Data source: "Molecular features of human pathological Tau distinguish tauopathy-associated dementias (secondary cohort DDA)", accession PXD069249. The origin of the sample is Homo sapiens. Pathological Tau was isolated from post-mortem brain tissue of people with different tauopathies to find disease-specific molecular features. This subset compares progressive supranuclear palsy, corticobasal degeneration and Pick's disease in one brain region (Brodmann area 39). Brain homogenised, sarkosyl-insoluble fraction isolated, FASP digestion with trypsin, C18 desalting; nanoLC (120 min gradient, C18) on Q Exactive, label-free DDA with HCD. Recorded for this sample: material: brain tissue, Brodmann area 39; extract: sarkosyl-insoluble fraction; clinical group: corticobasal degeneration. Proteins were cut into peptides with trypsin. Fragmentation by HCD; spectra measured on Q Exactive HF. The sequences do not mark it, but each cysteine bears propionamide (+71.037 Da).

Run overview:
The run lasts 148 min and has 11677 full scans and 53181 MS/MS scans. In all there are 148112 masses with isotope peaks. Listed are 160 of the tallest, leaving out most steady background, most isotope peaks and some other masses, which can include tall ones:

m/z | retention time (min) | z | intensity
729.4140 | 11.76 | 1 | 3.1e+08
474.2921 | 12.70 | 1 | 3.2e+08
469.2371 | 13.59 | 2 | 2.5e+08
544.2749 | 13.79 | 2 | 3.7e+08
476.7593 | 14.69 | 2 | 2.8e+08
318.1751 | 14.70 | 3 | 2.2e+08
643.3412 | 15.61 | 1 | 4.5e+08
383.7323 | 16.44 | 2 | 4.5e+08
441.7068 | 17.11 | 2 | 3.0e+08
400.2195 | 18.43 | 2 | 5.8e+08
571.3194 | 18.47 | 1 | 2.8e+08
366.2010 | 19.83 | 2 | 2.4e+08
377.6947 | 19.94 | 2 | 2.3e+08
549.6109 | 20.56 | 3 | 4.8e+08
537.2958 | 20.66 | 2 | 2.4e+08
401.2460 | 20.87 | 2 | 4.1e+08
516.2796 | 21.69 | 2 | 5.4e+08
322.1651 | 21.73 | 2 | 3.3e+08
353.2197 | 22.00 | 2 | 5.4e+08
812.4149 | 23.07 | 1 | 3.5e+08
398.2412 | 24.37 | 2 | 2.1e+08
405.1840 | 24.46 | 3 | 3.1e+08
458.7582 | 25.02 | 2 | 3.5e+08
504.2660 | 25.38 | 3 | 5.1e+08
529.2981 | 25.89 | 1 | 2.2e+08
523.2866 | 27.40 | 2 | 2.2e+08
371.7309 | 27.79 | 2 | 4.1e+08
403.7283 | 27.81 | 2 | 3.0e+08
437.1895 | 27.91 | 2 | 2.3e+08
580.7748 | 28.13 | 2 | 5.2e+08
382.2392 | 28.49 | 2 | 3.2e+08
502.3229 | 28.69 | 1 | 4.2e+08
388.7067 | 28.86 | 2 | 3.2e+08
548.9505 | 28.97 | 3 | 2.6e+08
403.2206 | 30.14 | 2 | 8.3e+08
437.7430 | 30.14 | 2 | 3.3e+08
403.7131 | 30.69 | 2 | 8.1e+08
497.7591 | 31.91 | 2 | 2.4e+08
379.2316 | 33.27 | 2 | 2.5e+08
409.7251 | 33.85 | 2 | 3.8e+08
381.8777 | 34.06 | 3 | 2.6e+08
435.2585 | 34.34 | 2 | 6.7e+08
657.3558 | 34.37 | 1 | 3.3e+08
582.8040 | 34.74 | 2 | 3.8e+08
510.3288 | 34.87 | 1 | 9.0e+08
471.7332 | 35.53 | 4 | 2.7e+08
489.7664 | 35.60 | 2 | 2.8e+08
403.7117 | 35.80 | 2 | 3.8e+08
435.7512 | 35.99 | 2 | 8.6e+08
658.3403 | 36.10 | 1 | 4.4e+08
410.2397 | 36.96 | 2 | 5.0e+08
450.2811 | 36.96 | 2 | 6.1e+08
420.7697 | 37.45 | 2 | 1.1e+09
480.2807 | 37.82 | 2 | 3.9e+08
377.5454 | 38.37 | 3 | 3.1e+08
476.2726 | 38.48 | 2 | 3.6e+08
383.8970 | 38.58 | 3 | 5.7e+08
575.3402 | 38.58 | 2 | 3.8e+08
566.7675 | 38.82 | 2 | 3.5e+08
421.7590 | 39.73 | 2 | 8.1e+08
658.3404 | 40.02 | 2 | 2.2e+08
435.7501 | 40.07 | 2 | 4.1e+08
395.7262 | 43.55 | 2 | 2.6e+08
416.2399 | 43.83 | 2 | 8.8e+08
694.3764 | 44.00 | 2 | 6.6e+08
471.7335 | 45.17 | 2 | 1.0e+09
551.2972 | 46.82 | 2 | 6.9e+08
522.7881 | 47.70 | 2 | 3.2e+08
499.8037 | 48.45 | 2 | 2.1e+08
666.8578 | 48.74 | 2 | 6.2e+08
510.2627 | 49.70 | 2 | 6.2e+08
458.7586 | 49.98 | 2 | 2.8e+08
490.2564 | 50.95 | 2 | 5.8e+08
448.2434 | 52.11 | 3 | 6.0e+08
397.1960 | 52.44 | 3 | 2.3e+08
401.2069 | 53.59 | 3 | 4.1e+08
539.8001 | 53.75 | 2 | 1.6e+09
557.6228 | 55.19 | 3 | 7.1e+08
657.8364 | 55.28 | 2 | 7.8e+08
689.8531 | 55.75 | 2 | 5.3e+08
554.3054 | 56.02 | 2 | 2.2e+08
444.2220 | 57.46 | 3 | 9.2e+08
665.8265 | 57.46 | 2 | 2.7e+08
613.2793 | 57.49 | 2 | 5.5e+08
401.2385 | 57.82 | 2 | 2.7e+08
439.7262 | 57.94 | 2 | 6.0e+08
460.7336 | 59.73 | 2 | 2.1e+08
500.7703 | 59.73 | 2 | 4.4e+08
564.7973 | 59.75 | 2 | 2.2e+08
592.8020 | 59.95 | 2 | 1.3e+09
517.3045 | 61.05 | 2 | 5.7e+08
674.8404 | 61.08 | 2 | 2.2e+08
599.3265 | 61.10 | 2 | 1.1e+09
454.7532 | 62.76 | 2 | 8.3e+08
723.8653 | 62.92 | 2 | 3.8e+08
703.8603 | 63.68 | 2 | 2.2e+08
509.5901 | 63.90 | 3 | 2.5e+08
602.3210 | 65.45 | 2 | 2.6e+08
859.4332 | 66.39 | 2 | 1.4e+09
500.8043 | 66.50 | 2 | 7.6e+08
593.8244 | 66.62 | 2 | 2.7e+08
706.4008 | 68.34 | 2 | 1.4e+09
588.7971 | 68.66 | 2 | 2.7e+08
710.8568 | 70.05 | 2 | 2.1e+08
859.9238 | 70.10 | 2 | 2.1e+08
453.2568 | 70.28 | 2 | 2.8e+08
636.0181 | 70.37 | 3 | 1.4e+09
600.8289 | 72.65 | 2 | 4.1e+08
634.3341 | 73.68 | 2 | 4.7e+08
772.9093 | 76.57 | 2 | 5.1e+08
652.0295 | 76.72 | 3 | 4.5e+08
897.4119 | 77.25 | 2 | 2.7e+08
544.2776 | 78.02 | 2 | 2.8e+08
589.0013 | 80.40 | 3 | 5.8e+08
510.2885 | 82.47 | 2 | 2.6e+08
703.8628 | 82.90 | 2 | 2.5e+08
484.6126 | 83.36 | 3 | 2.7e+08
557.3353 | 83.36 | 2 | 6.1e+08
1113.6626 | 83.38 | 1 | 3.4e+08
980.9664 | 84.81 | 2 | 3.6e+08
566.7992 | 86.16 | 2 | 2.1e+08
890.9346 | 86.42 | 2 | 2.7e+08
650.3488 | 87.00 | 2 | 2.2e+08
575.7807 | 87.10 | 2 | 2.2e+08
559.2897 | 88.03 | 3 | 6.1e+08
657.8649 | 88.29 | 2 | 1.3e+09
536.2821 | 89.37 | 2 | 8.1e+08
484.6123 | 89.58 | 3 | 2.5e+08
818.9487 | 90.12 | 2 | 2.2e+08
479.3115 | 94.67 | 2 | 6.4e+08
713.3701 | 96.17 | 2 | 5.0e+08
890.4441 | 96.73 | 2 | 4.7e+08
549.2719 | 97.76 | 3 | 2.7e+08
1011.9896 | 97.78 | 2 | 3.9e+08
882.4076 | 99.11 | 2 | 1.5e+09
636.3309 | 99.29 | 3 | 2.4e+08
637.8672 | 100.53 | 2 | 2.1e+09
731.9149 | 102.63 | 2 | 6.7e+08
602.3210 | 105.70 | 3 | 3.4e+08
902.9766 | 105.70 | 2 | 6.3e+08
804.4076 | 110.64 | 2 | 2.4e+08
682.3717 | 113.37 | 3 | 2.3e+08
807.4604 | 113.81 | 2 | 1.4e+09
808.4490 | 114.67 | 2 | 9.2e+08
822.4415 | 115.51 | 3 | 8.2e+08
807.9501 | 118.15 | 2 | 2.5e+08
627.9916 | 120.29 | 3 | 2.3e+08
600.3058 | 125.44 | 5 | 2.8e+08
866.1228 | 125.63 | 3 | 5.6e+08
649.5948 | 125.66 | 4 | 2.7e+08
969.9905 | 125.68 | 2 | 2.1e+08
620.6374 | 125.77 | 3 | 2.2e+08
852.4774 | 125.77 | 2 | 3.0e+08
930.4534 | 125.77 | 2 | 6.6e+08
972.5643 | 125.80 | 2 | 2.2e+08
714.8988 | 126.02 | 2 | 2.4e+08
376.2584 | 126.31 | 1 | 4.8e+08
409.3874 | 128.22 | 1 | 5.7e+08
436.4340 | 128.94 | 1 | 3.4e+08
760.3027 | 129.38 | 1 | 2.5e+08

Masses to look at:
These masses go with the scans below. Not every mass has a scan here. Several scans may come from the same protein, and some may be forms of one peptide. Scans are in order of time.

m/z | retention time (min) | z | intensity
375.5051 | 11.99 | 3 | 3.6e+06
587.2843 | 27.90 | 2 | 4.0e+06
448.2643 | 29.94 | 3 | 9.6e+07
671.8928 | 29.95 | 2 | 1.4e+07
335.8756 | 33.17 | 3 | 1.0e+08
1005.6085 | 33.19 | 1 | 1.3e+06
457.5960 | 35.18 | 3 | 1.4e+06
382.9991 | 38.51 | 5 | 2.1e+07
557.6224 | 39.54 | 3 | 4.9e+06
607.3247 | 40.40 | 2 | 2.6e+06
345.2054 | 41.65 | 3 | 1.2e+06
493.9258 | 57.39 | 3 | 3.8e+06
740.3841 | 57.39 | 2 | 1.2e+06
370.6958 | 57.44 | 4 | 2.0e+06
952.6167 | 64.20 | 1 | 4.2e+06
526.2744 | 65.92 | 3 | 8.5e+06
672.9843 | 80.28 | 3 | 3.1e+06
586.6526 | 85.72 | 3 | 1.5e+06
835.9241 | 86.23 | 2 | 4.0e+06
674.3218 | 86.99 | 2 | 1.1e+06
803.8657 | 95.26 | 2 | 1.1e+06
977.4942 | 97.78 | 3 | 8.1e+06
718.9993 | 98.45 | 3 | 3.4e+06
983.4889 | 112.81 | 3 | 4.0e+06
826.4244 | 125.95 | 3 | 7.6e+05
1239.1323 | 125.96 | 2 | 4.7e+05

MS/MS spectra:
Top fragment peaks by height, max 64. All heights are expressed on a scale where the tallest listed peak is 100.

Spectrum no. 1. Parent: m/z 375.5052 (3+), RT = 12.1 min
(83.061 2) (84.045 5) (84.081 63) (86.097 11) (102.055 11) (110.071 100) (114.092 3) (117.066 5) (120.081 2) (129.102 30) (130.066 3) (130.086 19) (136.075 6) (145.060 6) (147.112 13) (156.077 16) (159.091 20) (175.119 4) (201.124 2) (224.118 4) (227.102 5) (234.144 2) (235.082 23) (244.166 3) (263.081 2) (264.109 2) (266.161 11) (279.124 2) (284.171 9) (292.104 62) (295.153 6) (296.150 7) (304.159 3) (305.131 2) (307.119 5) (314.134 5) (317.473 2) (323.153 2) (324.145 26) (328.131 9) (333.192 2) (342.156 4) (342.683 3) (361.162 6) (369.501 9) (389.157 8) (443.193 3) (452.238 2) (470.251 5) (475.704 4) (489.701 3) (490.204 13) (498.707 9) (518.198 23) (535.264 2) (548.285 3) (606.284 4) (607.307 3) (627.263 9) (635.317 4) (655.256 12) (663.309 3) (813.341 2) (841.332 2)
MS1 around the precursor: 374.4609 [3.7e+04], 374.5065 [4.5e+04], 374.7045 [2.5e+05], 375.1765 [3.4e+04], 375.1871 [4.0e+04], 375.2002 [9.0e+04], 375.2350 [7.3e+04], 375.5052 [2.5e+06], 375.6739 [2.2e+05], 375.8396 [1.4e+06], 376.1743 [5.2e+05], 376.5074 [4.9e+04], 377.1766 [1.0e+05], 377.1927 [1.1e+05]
Call: HN(-nh3)GPEHWHK (likely, 75%) or other (unlikely, 25%)
Peaks accounted for: {"147.112": "y1", "284.171": "y2", "470.251": "y3", "607.307": "y4", "304.159": "y4++", "235.082": "b2", "292.104": "b3", "389.157": "b4", "518.198": "b5", "655.256": "b6", "328.131": "b6++", "841.332": "b7", "489.701": "b8++", "129.102": "y1-H2O", "130.086": "y1-NH3", "266.161": "y2-H2O", "452.238": "y3-H2O", "264.109": "a3", "361.162": "a4", "490.204": "a5", "627.263": "a6", "813.341": "a7", "369.501": "precursor-H2O+++", "227.102": "internal PE", "296.150": "internal HW-CO", "324.145": "internal HW", "84.045": "imm E-H2O", "84.081": "imm K-NH3", "102.055": "imm E", "110.071": "imm H", "159.091": "imm W"}

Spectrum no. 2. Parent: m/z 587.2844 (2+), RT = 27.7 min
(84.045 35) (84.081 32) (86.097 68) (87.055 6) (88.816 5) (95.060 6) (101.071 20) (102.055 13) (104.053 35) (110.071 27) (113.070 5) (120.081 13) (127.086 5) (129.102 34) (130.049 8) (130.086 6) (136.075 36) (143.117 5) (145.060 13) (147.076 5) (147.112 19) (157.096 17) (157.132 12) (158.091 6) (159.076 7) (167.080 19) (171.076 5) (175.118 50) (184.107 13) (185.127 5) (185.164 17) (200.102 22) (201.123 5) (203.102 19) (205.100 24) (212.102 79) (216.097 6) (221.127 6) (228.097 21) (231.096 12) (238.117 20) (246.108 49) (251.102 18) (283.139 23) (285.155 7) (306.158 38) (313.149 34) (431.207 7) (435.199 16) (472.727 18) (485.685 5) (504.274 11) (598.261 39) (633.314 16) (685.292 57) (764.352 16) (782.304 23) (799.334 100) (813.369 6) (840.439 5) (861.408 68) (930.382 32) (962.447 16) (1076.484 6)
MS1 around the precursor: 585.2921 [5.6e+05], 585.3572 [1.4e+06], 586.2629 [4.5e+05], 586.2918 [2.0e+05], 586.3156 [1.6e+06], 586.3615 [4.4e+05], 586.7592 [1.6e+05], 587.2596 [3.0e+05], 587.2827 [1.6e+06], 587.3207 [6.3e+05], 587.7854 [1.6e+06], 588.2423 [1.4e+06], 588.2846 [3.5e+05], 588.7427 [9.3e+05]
Call: PNTPMEETVR (confident, 99%)
Peaks accounted for: {"175.118": "y1", "504.274": "y4", "633.314": "y5", "764.352": "y6", "861.408": "y7", "431.207": "y7++", "962.447": "y8", "1076.484": "y9", "212.102": "b2", "313.149": "b3", "799.334": "b7", "158.091": "y1-NH3", "472.727": "y8-H2O++", "782.304": "b7-NH3", "184.107": "a2", "285.155": "a3", "84.045": "imm E-H2O", "87.055": "imm N", "102.055": "imm E", "104.053": "imm M"}

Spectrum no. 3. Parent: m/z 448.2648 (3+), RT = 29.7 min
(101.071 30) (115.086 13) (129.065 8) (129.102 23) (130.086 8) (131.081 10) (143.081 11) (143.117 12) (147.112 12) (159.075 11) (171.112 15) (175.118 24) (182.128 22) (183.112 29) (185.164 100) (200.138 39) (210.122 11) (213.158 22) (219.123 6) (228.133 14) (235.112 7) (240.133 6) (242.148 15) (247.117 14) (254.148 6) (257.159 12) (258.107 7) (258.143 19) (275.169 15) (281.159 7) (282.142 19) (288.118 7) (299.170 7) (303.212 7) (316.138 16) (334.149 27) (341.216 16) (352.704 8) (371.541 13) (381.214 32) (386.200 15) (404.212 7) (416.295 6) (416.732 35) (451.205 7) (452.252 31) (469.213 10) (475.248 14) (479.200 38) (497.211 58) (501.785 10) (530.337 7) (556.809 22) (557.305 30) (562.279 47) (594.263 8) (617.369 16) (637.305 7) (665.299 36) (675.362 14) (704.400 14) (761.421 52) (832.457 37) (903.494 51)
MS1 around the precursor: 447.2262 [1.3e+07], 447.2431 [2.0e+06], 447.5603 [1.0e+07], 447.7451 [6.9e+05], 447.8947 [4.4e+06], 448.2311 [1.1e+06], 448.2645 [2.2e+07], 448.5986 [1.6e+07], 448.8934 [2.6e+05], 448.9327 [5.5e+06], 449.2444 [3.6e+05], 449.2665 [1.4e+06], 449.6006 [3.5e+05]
Call: VIQVAAGSSNLKR (confident, 99%)
Peaks accounted for: {"175.118": "y1", "303.212": "y2", "416.295": "y3", "530.337": "y4", "617.369": "y5", "704.400": "y6", "352.704": "y6++", "761.421": "y7", "381.214": "y7++", "832.457": "y8", "416.732": "y8++", "903.494": "y9", "452.252": "y9++", "501.785": "y10++", "213.158": "b2", "341.216": "b3", "200.138": "y3-NH3++", "257.159": "y4-NH3++", "556.809": "y11-H2O++", "557.305": "y11-NH3++", "185.164": "a2", "115.086": "internal AA-CO", "129.065": "internal AG", "143.081": "internal AA", "143.117": "internal VA-CO", "171.112": "internal VA", "228.133": "internal QV", "242.148": "internal IQ", "299.170": "internal QVA", "101.071": "imm Q"}

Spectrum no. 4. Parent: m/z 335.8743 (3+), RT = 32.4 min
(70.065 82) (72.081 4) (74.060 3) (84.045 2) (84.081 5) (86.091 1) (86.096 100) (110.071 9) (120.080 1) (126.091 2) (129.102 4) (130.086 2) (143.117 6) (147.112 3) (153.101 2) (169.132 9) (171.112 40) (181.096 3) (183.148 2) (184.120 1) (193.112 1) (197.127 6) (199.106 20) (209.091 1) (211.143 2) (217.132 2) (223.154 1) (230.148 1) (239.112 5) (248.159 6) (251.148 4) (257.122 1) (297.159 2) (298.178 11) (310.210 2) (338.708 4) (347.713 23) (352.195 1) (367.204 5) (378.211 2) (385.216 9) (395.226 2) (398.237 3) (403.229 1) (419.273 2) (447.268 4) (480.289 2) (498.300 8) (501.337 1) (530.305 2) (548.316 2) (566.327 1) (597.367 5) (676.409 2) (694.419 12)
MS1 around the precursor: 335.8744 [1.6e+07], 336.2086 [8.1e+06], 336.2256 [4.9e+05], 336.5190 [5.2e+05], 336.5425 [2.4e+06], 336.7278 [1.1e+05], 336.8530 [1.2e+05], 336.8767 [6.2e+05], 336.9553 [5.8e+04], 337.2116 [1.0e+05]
Call: IPTPVIHTK (confident, 99%)
Peaks accounted for: {"147.112": "y1", "74.060": "y1++", "248.159": "y2", "385.216": "y3", "193.112": "y3++", "498.300": "y4", "597.367": "y5", "694.419": "y6", "347.713": "y6++", "398.237": "y7++", "298.178": "y8+++", "211.143": "b2", "129.102": "y1-H2O", "130.086": "y1-NH3", "230.148": "y2-H2O", "367.204": "y3-H2O", "480.289": "y4-H2O", "676.409": "y6-H2O", "338.708": "y6-H2O++", "183.148": "a2", "169.132": "internal PV-CO", "171.112": "internal PT-CO", "181.096": "internal PT-H2O", "197.127": "internal PV", "199.106": "internal PT", "223.154": "internal IH-CO", "239.112": "internal HT", "251.148": "internal IH", "310.210": "internal PVI", "352.195": "internal IHT", "395.226": "internal PTPV", "447.268": "internal PVIH", "548.316": "internal PVIHT", "70.065": "imm P", "72.081": "imm V", "84.081": "imm K-NH3", "86.096": "imm L/I", "110.071": "imm H"}

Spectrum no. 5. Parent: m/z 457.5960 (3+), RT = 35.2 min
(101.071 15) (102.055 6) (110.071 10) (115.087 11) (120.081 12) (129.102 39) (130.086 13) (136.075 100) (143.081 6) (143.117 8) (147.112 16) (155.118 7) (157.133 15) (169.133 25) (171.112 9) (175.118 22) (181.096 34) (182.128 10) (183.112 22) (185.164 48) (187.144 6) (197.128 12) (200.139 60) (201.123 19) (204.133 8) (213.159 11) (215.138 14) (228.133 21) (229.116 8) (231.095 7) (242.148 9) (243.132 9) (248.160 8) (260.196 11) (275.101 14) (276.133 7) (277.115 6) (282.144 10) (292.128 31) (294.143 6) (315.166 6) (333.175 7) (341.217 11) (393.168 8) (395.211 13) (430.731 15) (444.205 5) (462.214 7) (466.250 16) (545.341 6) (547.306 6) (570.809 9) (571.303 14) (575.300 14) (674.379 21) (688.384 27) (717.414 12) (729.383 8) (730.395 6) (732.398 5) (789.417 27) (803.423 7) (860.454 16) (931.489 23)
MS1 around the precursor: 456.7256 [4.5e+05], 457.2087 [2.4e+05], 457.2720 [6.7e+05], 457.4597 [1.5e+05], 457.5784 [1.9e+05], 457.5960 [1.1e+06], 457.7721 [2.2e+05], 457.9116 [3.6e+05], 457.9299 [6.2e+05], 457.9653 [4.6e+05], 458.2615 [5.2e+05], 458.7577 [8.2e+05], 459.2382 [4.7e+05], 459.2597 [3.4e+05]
Call: VIQVAAGSS(fo)NLKR (possible, 45%) or VIQVAAGS(fo)SNLKR (possible, 45%)
The fragments leave the site open.
Peaks accounted for, taking the likeliest candidate: {"175.118": "y1", "732.398": "y6", "789.417": "y7", "395.211": "y7++", "860.454": "y8", "430.731": "y8++", "931.489": "y9", "466.250": "y9++", "213.159": "b2", "341.217": "b3", "200.139": "y3-NH3++", "570.809": "y11-H2O++", "571.303": "y11-NH3++", "185.164": "a2", "242.148": "internal VAA", "101.071": "imm Q"}

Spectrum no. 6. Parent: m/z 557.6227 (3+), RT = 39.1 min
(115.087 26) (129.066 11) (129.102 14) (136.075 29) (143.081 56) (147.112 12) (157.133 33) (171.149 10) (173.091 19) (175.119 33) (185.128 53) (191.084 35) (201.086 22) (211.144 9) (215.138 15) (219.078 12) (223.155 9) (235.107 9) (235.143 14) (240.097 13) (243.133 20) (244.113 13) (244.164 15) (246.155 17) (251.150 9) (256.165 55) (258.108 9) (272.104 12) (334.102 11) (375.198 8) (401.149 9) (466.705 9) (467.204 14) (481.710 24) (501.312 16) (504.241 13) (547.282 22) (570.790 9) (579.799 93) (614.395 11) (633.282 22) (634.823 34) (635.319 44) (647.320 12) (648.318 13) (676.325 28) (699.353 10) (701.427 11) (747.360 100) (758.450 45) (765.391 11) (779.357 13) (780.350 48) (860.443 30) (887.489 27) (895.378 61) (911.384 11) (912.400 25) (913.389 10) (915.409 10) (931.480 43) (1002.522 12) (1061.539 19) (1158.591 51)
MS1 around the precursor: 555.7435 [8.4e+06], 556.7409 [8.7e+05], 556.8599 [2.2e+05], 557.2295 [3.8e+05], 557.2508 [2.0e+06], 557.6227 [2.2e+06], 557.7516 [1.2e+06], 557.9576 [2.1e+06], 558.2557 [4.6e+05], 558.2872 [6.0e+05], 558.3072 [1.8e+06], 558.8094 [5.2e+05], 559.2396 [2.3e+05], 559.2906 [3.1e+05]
Call: AALEQPCEGSLTRPK (confident, 99%)
Peaks accounted for: {"147.112": "y1", "244.164": "y2", "501.312": "y4", "614.395": "y5", "701.427": "y6", "758.450": "y7", "887.489": "y8", "1061.539": "y9", "1158.591": "y10", "579.799": "y10++", "143.081": "b2", "256.165": "b3", "129.102": "y1-H2O", "570.790": "y10-H2O++", "634.823": "y11-H2O++", "635.319": "y11-NH3++", "115.087": "a2", "401.149": "internal PCE"}
Apparently also in the isolation window: LAAIAESGVER (2+, m/z 558.31): y1 175.119, b2 185.128, y5 547.282, y6 676.325, y7 747.360, y8 860.443, y9 931.480, y10 1002.522

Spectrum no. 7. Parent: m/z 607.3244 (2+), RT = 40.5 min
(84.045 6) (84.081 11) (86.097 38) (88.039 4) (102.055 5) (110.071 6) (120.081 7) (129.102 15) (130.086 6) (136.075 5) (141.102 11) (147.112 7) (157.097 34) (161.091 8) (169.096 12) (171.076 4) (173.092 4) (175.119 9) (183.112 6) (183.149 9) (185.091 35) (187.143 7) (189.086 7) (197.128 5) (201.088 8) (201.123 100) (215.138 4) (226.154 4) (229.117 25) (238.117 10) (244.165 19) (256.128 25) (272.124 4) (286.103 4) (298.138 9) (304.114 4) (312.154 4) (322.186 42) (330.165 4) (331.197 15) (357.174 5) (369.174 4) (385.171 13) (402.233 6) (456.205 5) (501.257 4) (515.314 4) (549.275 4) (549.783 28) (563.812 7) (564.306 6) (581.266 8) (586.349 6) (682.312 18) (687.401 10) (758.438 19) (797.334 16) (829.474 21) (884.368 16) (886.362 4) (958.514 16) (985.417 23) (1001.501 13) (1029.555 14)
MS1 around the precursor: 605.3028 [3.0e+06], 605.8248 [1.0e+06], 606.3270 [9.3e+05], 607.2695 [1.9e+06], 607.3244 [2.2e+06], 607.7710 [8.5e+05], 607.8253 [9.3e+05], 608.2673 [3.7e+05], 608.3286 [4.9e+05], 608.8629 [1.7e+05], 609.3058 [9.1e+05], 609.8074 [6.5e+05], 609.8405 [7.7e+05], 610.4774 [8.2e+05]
Call: SPSP(ox)APEKKEK (probable, 90%)
Peaks accounted for: {"147.112": "y1", "331.197": "y5++", "758.438": "y6", "829.474": "y7", "1029.555": "y9", "563.812": "y10++", "185.091": "b2", "272.124": "b3", "385.171": "b4", "456.205": "b5", "129.102": "y1-H2O", "130.086": "y1-NH3", "515.314": "y4-NH3", "157.097": "a2", "357.174": "a4", "298.138": "internal PSP(ox)", "369.174": "internal PSP(ox)A", "84.045": "imm E-H2O", "84.081": "imm K-NH3", "102.055": "imm E"}

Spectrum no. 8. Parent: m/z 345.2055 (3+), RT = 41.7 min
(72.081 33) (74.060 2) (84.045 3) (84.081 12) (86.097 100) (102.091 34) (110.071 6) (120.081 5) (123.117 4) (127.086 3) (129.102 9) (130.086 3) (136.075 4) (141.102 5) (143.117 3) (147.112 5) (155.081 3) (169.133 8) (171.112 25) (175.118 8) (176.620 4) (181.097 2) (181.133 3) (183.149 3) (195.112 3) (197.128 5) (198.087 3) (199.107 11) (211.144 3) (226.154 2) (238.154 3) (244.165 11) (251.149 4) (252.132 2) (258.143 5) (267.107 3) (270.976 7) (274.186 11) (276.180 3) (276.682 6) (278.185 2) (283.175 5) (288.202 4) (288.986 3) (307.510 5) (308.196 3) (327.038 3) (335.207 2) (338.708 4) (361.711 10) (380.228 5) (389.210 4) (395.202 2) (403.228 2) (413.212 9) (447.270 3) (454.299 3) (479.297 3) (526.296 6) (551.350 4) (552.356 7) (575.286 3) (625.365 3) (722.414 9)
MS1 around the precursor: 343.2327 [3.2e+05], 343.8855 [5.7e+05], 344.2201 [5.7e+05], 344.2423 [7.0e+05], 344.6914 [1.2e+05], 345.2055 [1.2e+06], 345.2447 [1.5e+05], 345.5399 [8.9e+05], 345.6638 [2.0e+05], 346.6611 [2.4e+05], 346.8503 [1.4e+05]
Against scan 4, this peptide measures about 27.99 Da heavier. The peaks in common include that scan's b2, y1 and y1++. Moved by the same mass, divided by the ion's charge: that scan's y3 to 413.212, y4 to 526.296, y5 to 625.365, y6 to 722.414, y6++ to 361.711.
Call: IPTPVIHT(fo)K (probable, 90%)
Peaks accounted for: {"147.112": "y1", "74.060": "y1++", "413.212": "y3", "526.296": "y4", "625.365": "y5", "722.414": "y6", "361.711": "y6++", "307.510": "y8+++", "211.144": "b2", "129.102": "y1-H2O", "130.086": "y1-NH3", "258.143": "y2-H2O", "395.202": "y3-H2O", "403.228": "y7-H2O++", "183.149": "a2", "169.133": "internal PV-CO", "171.112": "internal PT-CO", "181.097": "internal PT-H2O", "197.128": "internal PV", "199.107": "internal PT", "251.149": "internal IH", "267.107": "internal HT(fo)", "447.270": "internal PVIH", "72.081": "imm V", "84.081": "imm K-NH3", "86.097": "imm L/I", "110.071": "imm H"}

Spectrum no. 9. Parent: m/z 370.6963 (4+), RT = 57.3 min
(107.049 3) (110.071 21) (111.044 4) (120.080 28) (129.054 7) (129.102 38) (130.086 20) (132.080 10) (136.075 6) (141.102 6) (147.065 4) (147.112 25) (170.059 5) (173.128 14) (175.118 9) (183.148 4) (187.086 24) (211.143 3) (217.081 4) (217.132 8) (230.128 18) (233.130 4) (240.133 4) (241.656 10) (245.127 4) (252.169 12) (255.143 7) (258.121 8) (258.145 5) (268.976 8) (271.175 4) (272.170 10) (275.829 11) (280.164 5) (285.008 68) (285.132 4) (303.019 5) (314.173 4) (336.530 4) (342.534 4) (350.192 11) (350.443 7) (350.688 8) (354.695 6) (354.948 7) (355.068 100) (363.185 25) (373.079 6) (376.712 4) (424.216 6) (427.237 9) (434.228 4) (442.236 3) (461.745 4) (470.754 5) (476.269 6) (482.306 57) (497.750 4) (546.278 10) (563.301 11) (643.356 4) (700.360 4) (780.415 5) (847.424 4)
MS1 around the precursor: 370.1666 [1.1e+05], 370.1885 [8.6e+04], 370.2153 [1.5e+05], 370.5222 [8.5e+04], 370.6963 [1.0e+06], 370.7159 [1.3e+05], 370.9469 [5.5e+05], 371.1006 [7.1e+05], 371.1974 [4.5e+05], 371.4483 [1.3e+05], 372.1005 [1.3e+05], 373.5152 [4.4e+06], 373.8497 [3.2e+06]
Call: M(ox)IKPFFHSLSEK (confident, 99%)
Peaks accounted for: {"147.112": "y1", "363.185": "y3", "476.269": "y4", "563.301": "y5", "700.360": "y6", "847.424": "y7", "424.216": "y7++", "497.750": "y8++", "546.278": "y9++", "780.415": "b6", "129.102": "y1-H2O", "130.086": "y1-NH3", "258.145": "y2-H2O", "230.128": "y4-NH3++", "233.130": "a2", "354.695": "precursor-CH4SO++++", "110.071": "imm H", "120.080": "imm F", "354.948": "precursor-CH4SO++++ isotope"}

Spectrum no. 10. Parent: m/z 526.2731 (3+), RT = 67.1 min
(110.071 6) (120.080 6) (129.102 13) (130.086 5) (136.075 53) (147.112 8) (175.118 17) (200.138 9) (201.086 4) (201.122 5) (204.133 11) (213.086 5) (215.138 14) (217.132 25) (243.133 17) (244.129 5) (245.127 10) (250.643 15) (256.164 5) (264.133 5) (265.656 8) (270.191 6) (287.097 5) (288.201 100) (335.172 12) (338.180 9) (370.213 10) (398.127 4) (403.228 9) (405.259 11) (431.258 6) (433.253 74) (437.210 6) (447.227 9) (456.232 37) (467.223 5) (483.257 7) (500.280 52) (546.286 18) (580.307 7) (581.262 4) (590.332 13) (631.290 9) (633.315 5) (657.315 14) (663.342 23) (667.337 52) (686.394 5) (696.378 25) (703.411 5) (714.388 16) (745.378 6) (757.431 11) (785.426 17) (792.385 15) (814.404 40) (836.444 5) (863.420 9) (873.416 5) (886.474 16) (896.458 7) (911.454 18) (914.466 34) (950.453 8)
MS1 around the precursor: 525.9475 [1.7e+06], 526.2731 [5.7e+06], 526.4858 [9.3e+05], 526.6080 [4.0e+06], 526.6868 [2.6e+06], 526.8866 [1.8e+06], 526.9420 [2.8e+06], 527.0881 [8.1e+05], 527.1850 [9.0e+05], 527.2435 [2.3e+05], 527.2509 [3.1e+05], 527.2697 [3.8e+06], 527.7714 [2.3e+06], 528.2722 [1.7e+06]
Call: RLYPPSAEYPDLR (confident, 99%)
Peaks accounted for: {"175.118": "y1", "288.201": "y2", "403.228": "y3", "500.280": "y4", "250.643": "y4++", "663.342": "y5", "792.385": "y6", "863.420": "y7", "950.453": "y8", "270.191": "b2", "433.253": "b3", "217.132": "b3++", "265.656": "b4++", "714.388": "b6", "785.426": "b7", "914.466": "b8", "483.257": "y4-NH3", "696.378": "b6-H2O", "896.458": "b8-H2O", "405.259": "a3", "686.394": "a6", "757.431": "a7", "886.474": "a8", "201.086": "internal AE", "213.086": "internal PD", "136.075": "imm Y"}

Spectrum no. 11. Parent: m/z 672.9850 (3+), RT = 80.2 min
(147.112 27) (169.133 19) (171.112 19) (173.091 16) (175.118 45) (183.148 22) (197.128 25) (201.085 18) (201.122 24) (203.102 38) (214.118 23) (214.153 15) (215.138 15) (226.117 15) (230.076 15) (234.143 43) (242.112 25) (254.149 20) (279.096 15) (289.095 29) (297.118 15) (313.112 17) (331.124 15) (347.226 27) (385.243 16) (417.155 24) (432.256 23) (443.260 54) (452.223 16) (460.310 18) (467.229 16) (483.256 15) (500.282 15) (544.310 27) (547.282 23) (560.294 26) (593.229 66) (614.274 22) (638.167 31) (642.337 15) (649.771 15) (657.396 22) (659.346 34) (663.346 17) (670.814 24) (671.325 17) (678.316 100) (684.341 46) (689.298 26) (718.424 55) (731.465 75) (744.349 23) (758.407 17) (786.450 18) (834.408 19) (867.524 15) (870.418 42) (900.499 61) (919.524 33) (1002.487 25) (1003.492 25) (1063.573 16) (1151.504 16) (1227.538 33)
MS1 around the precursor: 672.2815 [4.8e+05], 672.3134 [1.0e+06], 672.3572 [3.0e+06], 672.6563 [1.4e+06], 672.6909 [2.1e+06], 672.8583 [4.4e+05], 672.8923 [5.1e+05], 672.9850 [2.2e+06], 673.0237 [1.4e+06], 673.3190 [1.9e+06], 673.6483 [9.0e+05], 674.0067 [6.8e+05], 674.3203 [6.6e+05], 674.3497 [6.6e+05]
Call: CNQIFINNEWHDAVSR (confident, 99%)
Peaks accounted for: {"175.118": "y1", "432.256": "y4", "547.282": "y5", "684.341": "y6", "870.418": "y7", "1227.538": "y10", "614.274": "y10++", "670.814": "y11++", "744.349": "y12++", "289.095": "b2", "417.155": "b3"}

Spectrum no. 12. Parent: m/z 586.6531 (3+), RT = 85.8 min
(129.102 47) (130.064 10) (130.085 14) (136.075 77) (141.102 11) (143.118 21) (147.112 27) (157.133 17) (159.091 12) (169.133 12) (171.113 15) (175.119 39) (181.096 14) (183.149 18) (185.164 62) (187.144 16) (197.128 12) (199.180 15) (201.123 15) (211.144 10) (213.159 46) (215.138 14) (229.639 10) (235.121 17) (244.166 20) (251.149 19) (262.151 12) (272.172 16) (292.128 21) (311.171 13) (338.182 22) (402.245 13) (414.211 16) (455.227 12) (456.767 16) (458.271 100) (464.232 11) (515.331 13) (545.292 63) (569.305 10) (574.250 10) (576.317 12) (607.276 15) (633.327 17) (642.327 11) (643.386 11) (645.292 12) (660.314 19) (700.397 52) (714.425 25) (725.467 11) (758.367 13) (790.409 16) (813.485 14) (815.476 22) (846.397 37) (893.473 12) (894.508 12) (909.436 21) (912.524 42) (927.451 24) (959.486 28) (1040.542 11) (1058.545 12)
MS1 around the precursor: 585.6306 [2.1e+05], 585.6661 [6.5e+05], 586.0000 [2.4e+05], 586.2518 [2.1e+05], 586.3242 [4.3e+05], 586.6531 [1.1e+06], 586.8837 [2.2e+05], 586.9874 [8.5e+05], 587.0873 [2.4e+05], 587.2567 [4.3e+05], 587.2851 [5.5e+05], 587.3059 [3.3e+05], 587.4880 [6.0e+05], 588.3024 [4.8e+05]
Call: IHYLDTTTLIEPVSR (confident, 99%)
Peaks accounted for: {"175.119": "y1", "262.151": "y2", "458.271": "y4", "229.639": "y4++", "700.397": "y6", "813.485": "y7", "251.149": "b2", "414.211": "b3", "642.327": "b5", "1058.545": "b9", "569.305": "y5-H2O", "927.451": "b8-H2O", "464.232": "b8-H2O++", "1040.542": "b9-H2O", "136.075": "imm Y"}

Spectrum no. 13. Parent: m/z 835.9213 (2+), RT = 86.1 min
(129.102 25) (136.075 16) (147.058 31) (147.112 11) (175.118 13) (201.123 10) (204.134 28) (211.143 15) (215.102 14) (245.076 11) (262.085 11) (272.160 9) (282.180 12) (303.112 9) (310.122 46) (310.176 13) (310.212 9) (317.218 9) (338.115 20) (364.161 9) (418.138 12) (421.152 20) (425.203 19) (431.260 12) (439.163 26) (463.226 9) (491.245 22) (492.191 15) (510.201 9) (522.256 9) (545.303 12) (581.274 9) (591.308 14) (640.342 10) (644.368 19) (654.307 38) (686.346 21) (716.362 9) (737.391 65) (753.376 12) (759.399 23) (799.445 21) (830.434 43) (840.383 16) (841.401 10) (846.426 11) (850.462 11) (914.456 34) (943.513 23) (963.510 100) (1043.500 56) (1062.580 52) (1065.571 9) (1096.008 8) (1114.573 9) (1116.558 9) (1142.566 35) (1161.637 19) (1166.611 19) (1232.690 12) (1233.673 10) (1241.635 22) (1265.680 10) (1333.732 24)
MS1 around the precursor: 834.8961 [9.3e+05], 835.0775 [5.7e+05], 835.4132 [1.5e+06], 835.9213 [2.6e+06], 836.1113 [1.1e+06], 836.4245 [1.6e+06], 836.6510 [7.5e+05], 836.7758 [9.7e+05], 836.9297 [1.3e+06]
Call: CYTAVVPLVYGGETK (confident, 99%)
Peaks accounted for: {"147.112": "y1", "491.245": "y5", "654.307": "y6", "753.376": "y7", "963.510": "y9", "1062.580": "y10", "1161.637": "y11", "1232.690": "y12", "1333.732": "y13", "338.115": "b2", "439.163": "b3", "510.201": "b4", "129.102": "y1-H2O", "421.152": "b3-H2O", "492.191": "b4-H2O", "147.058": "a1", "310.122": "a2", "272.160": "internal TAV", "310.212": "internal VPL", "136.075": "imm Y"}

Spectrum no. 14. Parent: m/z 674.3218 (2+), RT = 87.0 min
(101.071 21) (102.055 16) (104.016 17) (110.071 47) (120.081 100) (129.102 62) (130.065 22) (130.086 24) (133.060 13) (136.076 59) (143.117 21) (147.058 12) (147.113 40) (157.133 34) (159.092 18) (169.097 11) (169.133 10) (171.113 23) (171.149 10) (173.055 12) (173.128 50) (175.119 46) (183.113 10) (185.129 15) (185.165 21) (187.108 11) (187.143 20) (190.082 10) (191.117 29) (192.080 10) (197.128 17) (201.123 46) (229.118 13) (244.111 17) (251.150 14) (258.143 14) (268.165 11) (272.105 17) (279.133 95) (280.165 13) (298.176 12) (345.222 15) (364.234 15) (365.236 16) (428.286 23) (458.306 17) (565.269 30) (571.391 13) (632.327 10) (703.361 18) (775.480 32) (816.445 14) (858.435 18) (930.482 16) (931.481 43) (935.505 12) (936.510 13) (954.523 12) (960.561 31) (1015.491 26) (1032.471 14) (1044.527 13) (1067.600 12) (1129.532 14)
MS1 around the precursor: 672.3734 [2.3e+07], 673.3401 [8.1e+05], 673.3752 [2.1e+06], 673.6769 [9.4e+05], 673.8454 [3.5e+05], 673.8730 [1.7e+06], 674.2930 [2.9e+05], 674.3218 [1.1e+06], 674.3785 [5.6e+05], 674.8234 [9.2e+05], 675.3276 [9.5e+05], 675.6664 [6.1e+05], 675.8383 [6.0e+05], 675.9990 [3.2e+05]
Call: AFPCWDEPAIK (confident, 99%)
Peaks accounted for: {"147.113": "y1", "428.286": "y4", "858.435": "y7", "1032.471": "y8", "1129.532": "y9", "565.269": "y9++", "129.102": "y1-H2O", "130.086": "y1-NH3", "191.117": "a2", "102.055": "imm E", "120.081": "imm F", "159.092": "imm W"}

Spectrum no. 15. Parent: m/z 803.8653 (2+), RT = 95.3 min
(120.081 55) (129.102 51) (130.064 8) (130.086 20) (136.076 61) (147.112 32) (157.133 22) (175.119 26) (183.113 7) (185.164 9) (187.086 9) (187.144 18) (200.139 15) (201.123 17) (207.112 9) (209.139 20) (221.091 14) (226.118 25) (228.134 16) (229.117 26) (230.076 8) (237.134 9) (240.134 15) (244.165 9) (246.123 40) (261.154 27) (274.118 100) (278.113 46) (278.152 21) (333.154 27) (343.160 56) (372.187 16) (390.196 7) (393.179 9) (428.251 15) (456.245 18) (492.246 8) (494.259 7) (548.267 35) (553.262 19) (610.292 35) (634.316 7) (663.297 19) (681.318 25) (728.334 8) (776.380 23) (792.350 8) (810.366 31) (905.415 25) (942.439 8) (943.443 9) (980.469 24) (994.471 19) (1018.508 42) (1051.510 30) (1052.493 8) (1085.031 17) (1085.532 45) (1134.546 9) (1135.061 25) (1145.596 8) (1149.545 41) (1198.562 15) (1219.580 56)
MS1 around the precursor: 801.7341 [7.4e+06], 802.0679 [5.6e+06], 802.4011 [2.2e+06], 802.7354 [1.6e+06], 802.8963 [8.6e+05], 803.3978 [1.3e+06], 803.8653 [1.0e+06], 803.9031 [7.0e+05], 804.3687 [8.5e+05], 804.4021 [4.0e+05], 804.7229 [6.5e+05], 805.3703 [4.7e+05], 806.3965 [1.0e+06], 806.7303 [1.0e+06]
Call: YGGMFAAVEGAYENK (confident, 99%)
Peaks accounted for: {"147.112": "y1", "261.154": "y2", "390.196": "y3", "553.262": "y4", "681.318": "y6", "810.366": "y7", "980.469": "y9", "1051.510": "y10", "1198.562": "y11", "221.091": "b2", "278.113": "b3", "129.102": "y1-H2O", "130.086": "y1-NH3", "372.187": "y3-H2O", "663.297": "y6-H2O", "792.350": "y7-H2O", "120.081": "imm F", "136.076": "imm Y"}
Apparently also in the isolation window: SWLPQNCTLVDMK (2+, m/z 803.40): b2 274.118, y2 278.152, y3 393.179, y4 492.246, y8 994.471, y10 1219.580

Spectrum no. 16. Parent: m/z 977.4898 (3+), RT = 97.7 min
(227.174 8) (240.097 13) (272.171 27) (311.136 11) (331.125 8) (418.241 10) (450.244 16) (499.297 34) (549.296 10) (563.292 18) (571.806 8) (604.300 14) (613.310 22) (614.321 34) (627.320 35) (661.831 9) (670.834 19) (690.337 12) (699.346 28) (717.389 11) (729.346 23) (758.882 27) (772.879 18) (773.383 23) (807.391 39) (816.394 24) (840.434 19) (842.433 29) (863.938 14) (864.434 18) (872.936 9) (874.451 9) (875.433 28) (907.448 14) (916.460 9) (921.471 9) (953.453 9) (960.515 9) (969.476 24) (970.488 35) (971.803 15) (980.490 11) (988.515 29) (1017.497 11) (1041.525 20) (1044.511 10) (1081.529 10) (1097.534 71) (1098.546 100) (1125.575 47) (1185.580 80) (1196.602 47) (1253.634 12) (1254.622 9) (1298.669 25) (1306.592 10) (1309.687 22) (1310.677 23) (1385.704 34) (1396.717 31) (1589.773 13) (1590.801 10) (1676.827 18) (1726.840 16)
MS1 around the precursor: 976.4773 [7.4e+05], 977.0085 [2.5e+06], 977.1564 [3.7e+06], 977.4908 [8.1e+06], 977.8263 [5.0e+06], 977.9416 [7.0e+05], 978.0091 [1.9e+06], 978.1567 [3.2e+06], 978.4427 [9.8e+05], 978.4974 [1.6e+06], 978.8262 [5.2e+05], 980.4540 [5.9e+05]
Call: HIENQLGVSFQSHLPELQQFQHEGK (possible, 60%) or other (possible, 40%)
Peaks accounted for: {"1098.546": "y19++", "1125.575": "b10", "563.292": "b10++", "1253.634": "b11", "627.320": "b11++", "670.834": "b12++", "1590.801": "b14", "1097.534": "y9-NH3", "613.310": "y10-H2O++", "874.451": "b8-NH3", "661.831": "b12-H2O++"}

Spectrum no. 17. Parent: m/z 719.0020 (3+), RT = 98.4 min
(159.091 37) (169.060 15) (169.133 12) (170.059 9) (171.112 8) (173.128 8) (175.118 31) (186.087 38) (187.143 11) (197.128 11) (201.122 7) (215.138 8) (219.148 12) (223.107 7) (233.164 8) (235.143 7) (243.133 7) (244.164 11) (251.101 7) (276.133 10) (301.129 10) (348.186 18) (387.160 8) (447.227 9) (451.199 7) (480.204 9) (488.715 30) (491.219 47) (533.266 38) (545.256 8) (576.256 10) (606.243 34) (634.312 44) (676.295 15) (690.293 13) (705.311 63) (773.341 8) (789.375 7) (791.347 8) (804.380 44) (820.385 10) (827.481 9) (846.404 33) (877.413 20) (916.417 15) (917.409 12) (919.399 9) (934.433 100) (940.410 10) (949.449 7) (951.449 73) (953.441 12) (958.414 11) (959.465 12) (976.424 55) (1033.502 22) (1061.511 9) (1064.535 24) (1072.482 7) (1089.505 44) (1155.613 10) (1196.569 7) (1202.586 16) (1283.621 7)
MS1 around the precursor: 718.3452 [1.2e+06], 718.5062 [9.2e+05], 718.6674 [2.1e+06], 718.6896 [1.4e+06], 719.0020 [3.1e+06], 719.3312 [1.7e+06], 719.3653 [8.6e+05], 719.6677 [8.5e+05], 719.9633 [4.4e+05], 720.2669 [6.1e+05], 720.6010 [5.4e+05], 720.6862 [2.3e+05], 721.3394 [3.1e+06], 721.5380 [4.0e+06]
Call: unknown

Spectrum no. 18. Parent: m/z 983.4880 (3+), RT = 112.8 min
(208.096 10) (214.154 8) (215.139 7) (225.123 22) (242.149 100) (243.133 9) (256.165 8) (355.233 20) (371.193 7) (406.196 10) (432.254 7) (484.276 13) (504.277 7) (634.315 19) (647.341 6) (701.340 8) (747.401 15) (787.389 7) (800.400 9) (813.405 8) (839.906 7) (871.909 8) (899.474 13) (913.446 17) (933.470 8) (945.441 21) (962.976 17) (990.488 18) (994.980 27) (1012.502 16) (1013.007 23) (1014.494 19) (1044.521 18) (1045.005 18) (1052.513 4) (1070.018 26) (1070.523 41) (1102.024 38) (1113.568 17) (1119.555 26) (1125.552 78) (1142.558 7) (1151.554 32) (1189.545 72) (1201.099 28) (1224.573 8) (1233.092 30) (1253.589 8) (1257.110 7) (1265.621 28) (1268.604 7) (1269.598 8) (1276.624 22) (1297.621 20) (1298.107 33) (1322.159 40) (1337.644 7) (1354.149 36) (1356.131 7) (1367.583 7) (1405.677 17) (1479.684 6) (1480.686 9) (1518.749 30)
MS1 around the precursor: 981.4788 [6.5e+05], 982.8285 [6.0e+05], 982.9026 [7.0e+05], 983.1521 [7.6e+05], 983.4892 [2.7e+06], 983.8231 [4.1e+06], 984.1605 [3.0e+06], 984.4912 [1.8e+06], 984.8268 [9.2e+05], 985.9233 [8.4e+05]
Call: LQLEYVDVVFANRPDPNTPM(ox)EETVR (probable, 90%)
Peaks accounted for: {"504.277": "y4", "1189.545": "y10", "871.909": "y15++", "945.441": "y16++", "994.980": "y17++", "1044.521": "y18++", "1102.024": "y19++", "1151.554": "y20++", "1233.092": "y21++", "1297.621": "y22++", "1354.149": "y23++", "242.149": "b2", "355.233": "b3", "484.276": "b4", "647.341": "b5", "813.405": "y7-CH4SO", "1125.552": "y10-CH4SO", "839.906": "y15-CH4SO++", "913.446": "y16-CH4SO++", "962.976": "y17-CH4SO++", "1070.018": "y19-CH4SO++", "1119.555": "y20-CH4SO++", "1142.558": "y20-H2O++", "1201.099": "y21-CH4SO++", "1224.573": "y21-NH3++", "1265.621": "y22-CH4SO++", "1322.159": "y23-CH4SO++", "225.123": "b2-NH3", "214.154": "a2", "215.139": "internal LE-CO", "243.133": "internal LE", "371.193": "internal QLE", "406.196": "internal LEY", "1070.523": "y19-CH4SO++ isotope"}

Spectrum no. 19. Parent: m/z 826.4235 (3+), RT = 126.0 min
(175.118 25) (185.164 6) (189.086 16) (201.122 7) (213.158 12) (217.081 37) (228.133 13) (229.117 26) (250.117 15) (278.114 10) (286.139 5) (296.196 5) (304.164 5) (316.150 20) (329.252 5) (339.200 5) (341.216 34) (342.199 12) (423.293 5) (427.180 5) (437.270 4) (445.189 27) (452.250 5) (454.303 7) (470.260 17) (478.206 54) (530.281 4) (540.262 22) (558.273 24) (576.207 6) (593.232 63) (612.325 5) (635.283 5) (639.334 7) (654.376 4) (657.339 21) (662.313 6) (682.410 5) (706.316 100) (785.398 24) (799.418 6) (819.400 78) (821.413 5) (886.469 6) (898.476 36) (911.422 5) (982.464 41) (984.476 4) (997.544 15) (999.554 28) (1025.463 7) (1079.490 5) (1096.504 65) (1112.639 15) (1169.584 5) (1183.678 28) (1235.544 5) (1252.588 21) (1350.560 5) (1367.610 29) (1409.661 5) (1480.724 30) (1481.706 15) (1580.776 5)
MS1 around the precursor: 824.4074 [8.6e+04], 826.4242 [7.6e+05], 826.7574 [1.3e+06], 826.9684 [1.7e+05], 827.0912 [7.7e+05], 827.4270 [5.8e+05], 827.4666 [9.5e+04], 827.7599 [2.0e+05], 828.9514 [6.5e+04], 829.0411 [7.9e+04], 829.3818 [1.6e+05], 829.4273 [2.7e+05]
Call: SEVELVQLVIDGVNYLIDCER (confident, 99%)
Peaks accounted for: {"175.118": "y1", "304.164": "y2", "478.206": "y3", "593.232": "y4", "706.316": "y5", "819.400": "y6", "982.464": "y7", "1096.504": "y8", "1252.588": "y10", "1367.610": "y11", "1480.724": "y12", "217.081": "b2", "316.150": "b3", "445.189": "b4", "558.273": "b5", "657.339": "b6", "785.398": "b7", "898.476": "b8", "997.544": "b9", "576.207": "y4-NH3", "1079.490": "y8-NH3", "1235.544": "y10-NH3", "427.180": "b4-H2O", "540.262": "b5-H2O", "639.334": "b6-H2O", "189.086": "a2", "530.281": "a5", "185.164": "internal LV-CO", "201.122": "internal EV-CO", "213.158": "internal LV", "228.133": "internal VQ", "229.117": "internal EV", "250.117": "internal NY-CO", "278.114": "internal NY", "286.139": "internal IDG", "341.216": "internal LVQ", "342.199": "internal VEL", "454.303": "internal LVQL", "470.260": "internal ELVQ"}

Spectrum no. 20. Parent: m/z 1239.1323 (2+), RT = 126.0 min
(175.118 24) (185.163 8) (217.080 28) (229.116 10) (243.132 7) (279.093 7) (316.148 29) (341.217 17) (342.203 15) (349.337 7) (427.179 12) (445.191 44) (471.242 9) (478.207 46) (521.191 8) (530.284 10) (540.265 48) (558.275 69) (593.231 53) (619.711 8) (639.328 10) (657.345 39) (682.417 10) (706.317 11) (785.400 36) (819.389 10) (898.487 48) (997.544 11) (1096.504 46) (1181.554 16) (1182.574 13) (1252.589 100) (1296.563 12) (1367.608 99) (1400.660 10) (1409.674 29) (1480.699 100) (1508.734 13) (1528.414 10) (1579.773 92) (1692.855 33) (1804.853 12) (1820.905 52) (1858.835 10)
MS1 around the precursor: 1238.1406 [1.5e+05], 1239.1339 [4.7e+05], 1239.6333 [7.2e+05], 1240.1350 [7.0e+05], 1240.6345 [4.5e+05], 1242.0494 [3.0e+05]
The same neutral mass as scan 19, at another charge and at about the same time. The peaks in common include scan 19's y3, y4, y5, y6, y8, y10, y11 and y12.
Call: SEVELVQLVIDGVNYLIDCER (confident, 99%)
Peaks accounted for: {"175.118": "y1", "478.207": "y3", "593.231": "y4", "706.317": "y5", "819.389": "y6", "1096.504": "y8", "1252.589": "y10", "1367.608": "y11", "1480.699": "y12", "1579.773": "y13", "1692.855": "y14", "1820.905": "y15", "217.080": "b2", "316.148": "b3", "445.191": "b4", "558.275": "b5", "657.345": "b6", "785.400": "b7", "898.487": "b8", "997.544": "b9", "427.179": "b4-H2O", "540.265": "b5-H2O", "639.328": "b6-H2O", "229.116": "internal EV", "243.132": "internal EL", "341.217": "internal LVQ", "342.203": "internal VEL", "471.242": "internal EVEL"}

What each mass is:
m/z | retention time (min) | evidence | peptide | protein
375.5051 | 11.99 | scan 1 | HN(-nh3)GPEHWHK (uncertain) | CA2, if the peptide is right
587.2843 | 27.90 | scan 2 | PNTPMEETVR | KCNAB2
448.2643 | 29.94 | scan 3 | VIQVAAGSSNLKR | ALDH2
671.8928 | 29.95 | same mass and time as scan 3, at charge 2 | VIQVAAGSSNLKR | ALDH2
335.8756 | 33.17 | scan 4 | IPTPVIHTK | CKMT1A
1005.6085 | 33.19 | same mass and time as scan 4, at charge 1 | IPTPVIHTK | CKMT1A
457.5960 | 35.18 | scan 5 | VIQVAAGSS(fo)NLKR (site uncertain) | ALDH2
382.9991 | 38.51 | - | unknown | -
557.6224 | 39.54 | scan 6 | AALEQPCEGSLTRPK | CPLX2
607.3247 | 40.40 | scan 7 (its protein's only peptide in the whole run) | SPSP(ox)APEKKEK | SRRM1 (rests on one peptide)
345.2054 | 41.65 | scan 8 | IPTPVIHT(fo)K | CKMT1A
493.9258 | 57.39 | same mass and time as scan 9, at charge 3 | M(ox)IKPFFHSLSEK | TXN
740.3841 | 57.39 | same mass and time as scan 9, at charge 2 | M(ox)IKPFFHSLSEK | TXN
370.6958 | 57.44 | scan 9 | M(ox)IKPFFHSLSEK | TXN
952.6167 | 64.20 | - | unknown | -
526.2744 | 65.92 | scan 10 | RLYPPSAEYPDLR | CKMT1A
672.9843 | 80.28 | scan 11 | CNQIFINNEWHDAVSR | ALDH2
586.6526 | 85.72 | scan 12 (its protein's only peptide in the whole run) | IHYLDTTTLIEPVSR | CRK (rests on one peptide)
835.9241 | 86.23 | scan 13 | CYTAVVPLVYGGETK | JCHAIN
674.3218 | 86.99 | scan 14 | AFPCWDEPAIK | NPEPPS
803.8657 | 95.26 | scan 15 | YGGMFAAVEGAYENK | CRMP1
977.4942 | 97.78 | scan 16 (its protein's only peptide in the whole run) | HIENQLGVSFQSHLPELQQFQHEGK (uncertain) | ZNF665, if the peptide is right (rests on one peptide)
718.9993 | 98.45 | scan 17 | unknown | -
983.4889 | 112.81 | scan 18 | LQLEYVDVVFANRPDPNTPM(ox)EETVR | KCNAB2
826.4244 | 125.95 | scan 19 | SEVELVQLVIDGVNYLIDCER | CKMT1A
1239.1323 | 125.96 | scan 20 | SEVELVQLVIDGVNYLIDCER | CKMT1A

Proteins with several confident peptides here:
- Scans 2 and 18: 2 peptides of Voltage-gated potassium channel subunit beta-2 (KCNAB2, Q13303). These scans cover residues 147-171 of its 367 residues.
- Scans 3, 5 and 11: 2 peptides of Aldehyde dehydrogenase, mitochondrial (ALDH2, P05091). These scans cover residues 36-51 and 269-281 of its 517 residues.
- Scans 4, 8, 10, 19 and 20: 3 peptides of Creatine kinase U-type, mitochondrial (CKMT1A, P12532). These scans cover residues 45-57, 378-398 and 408-416 of its 417 residues.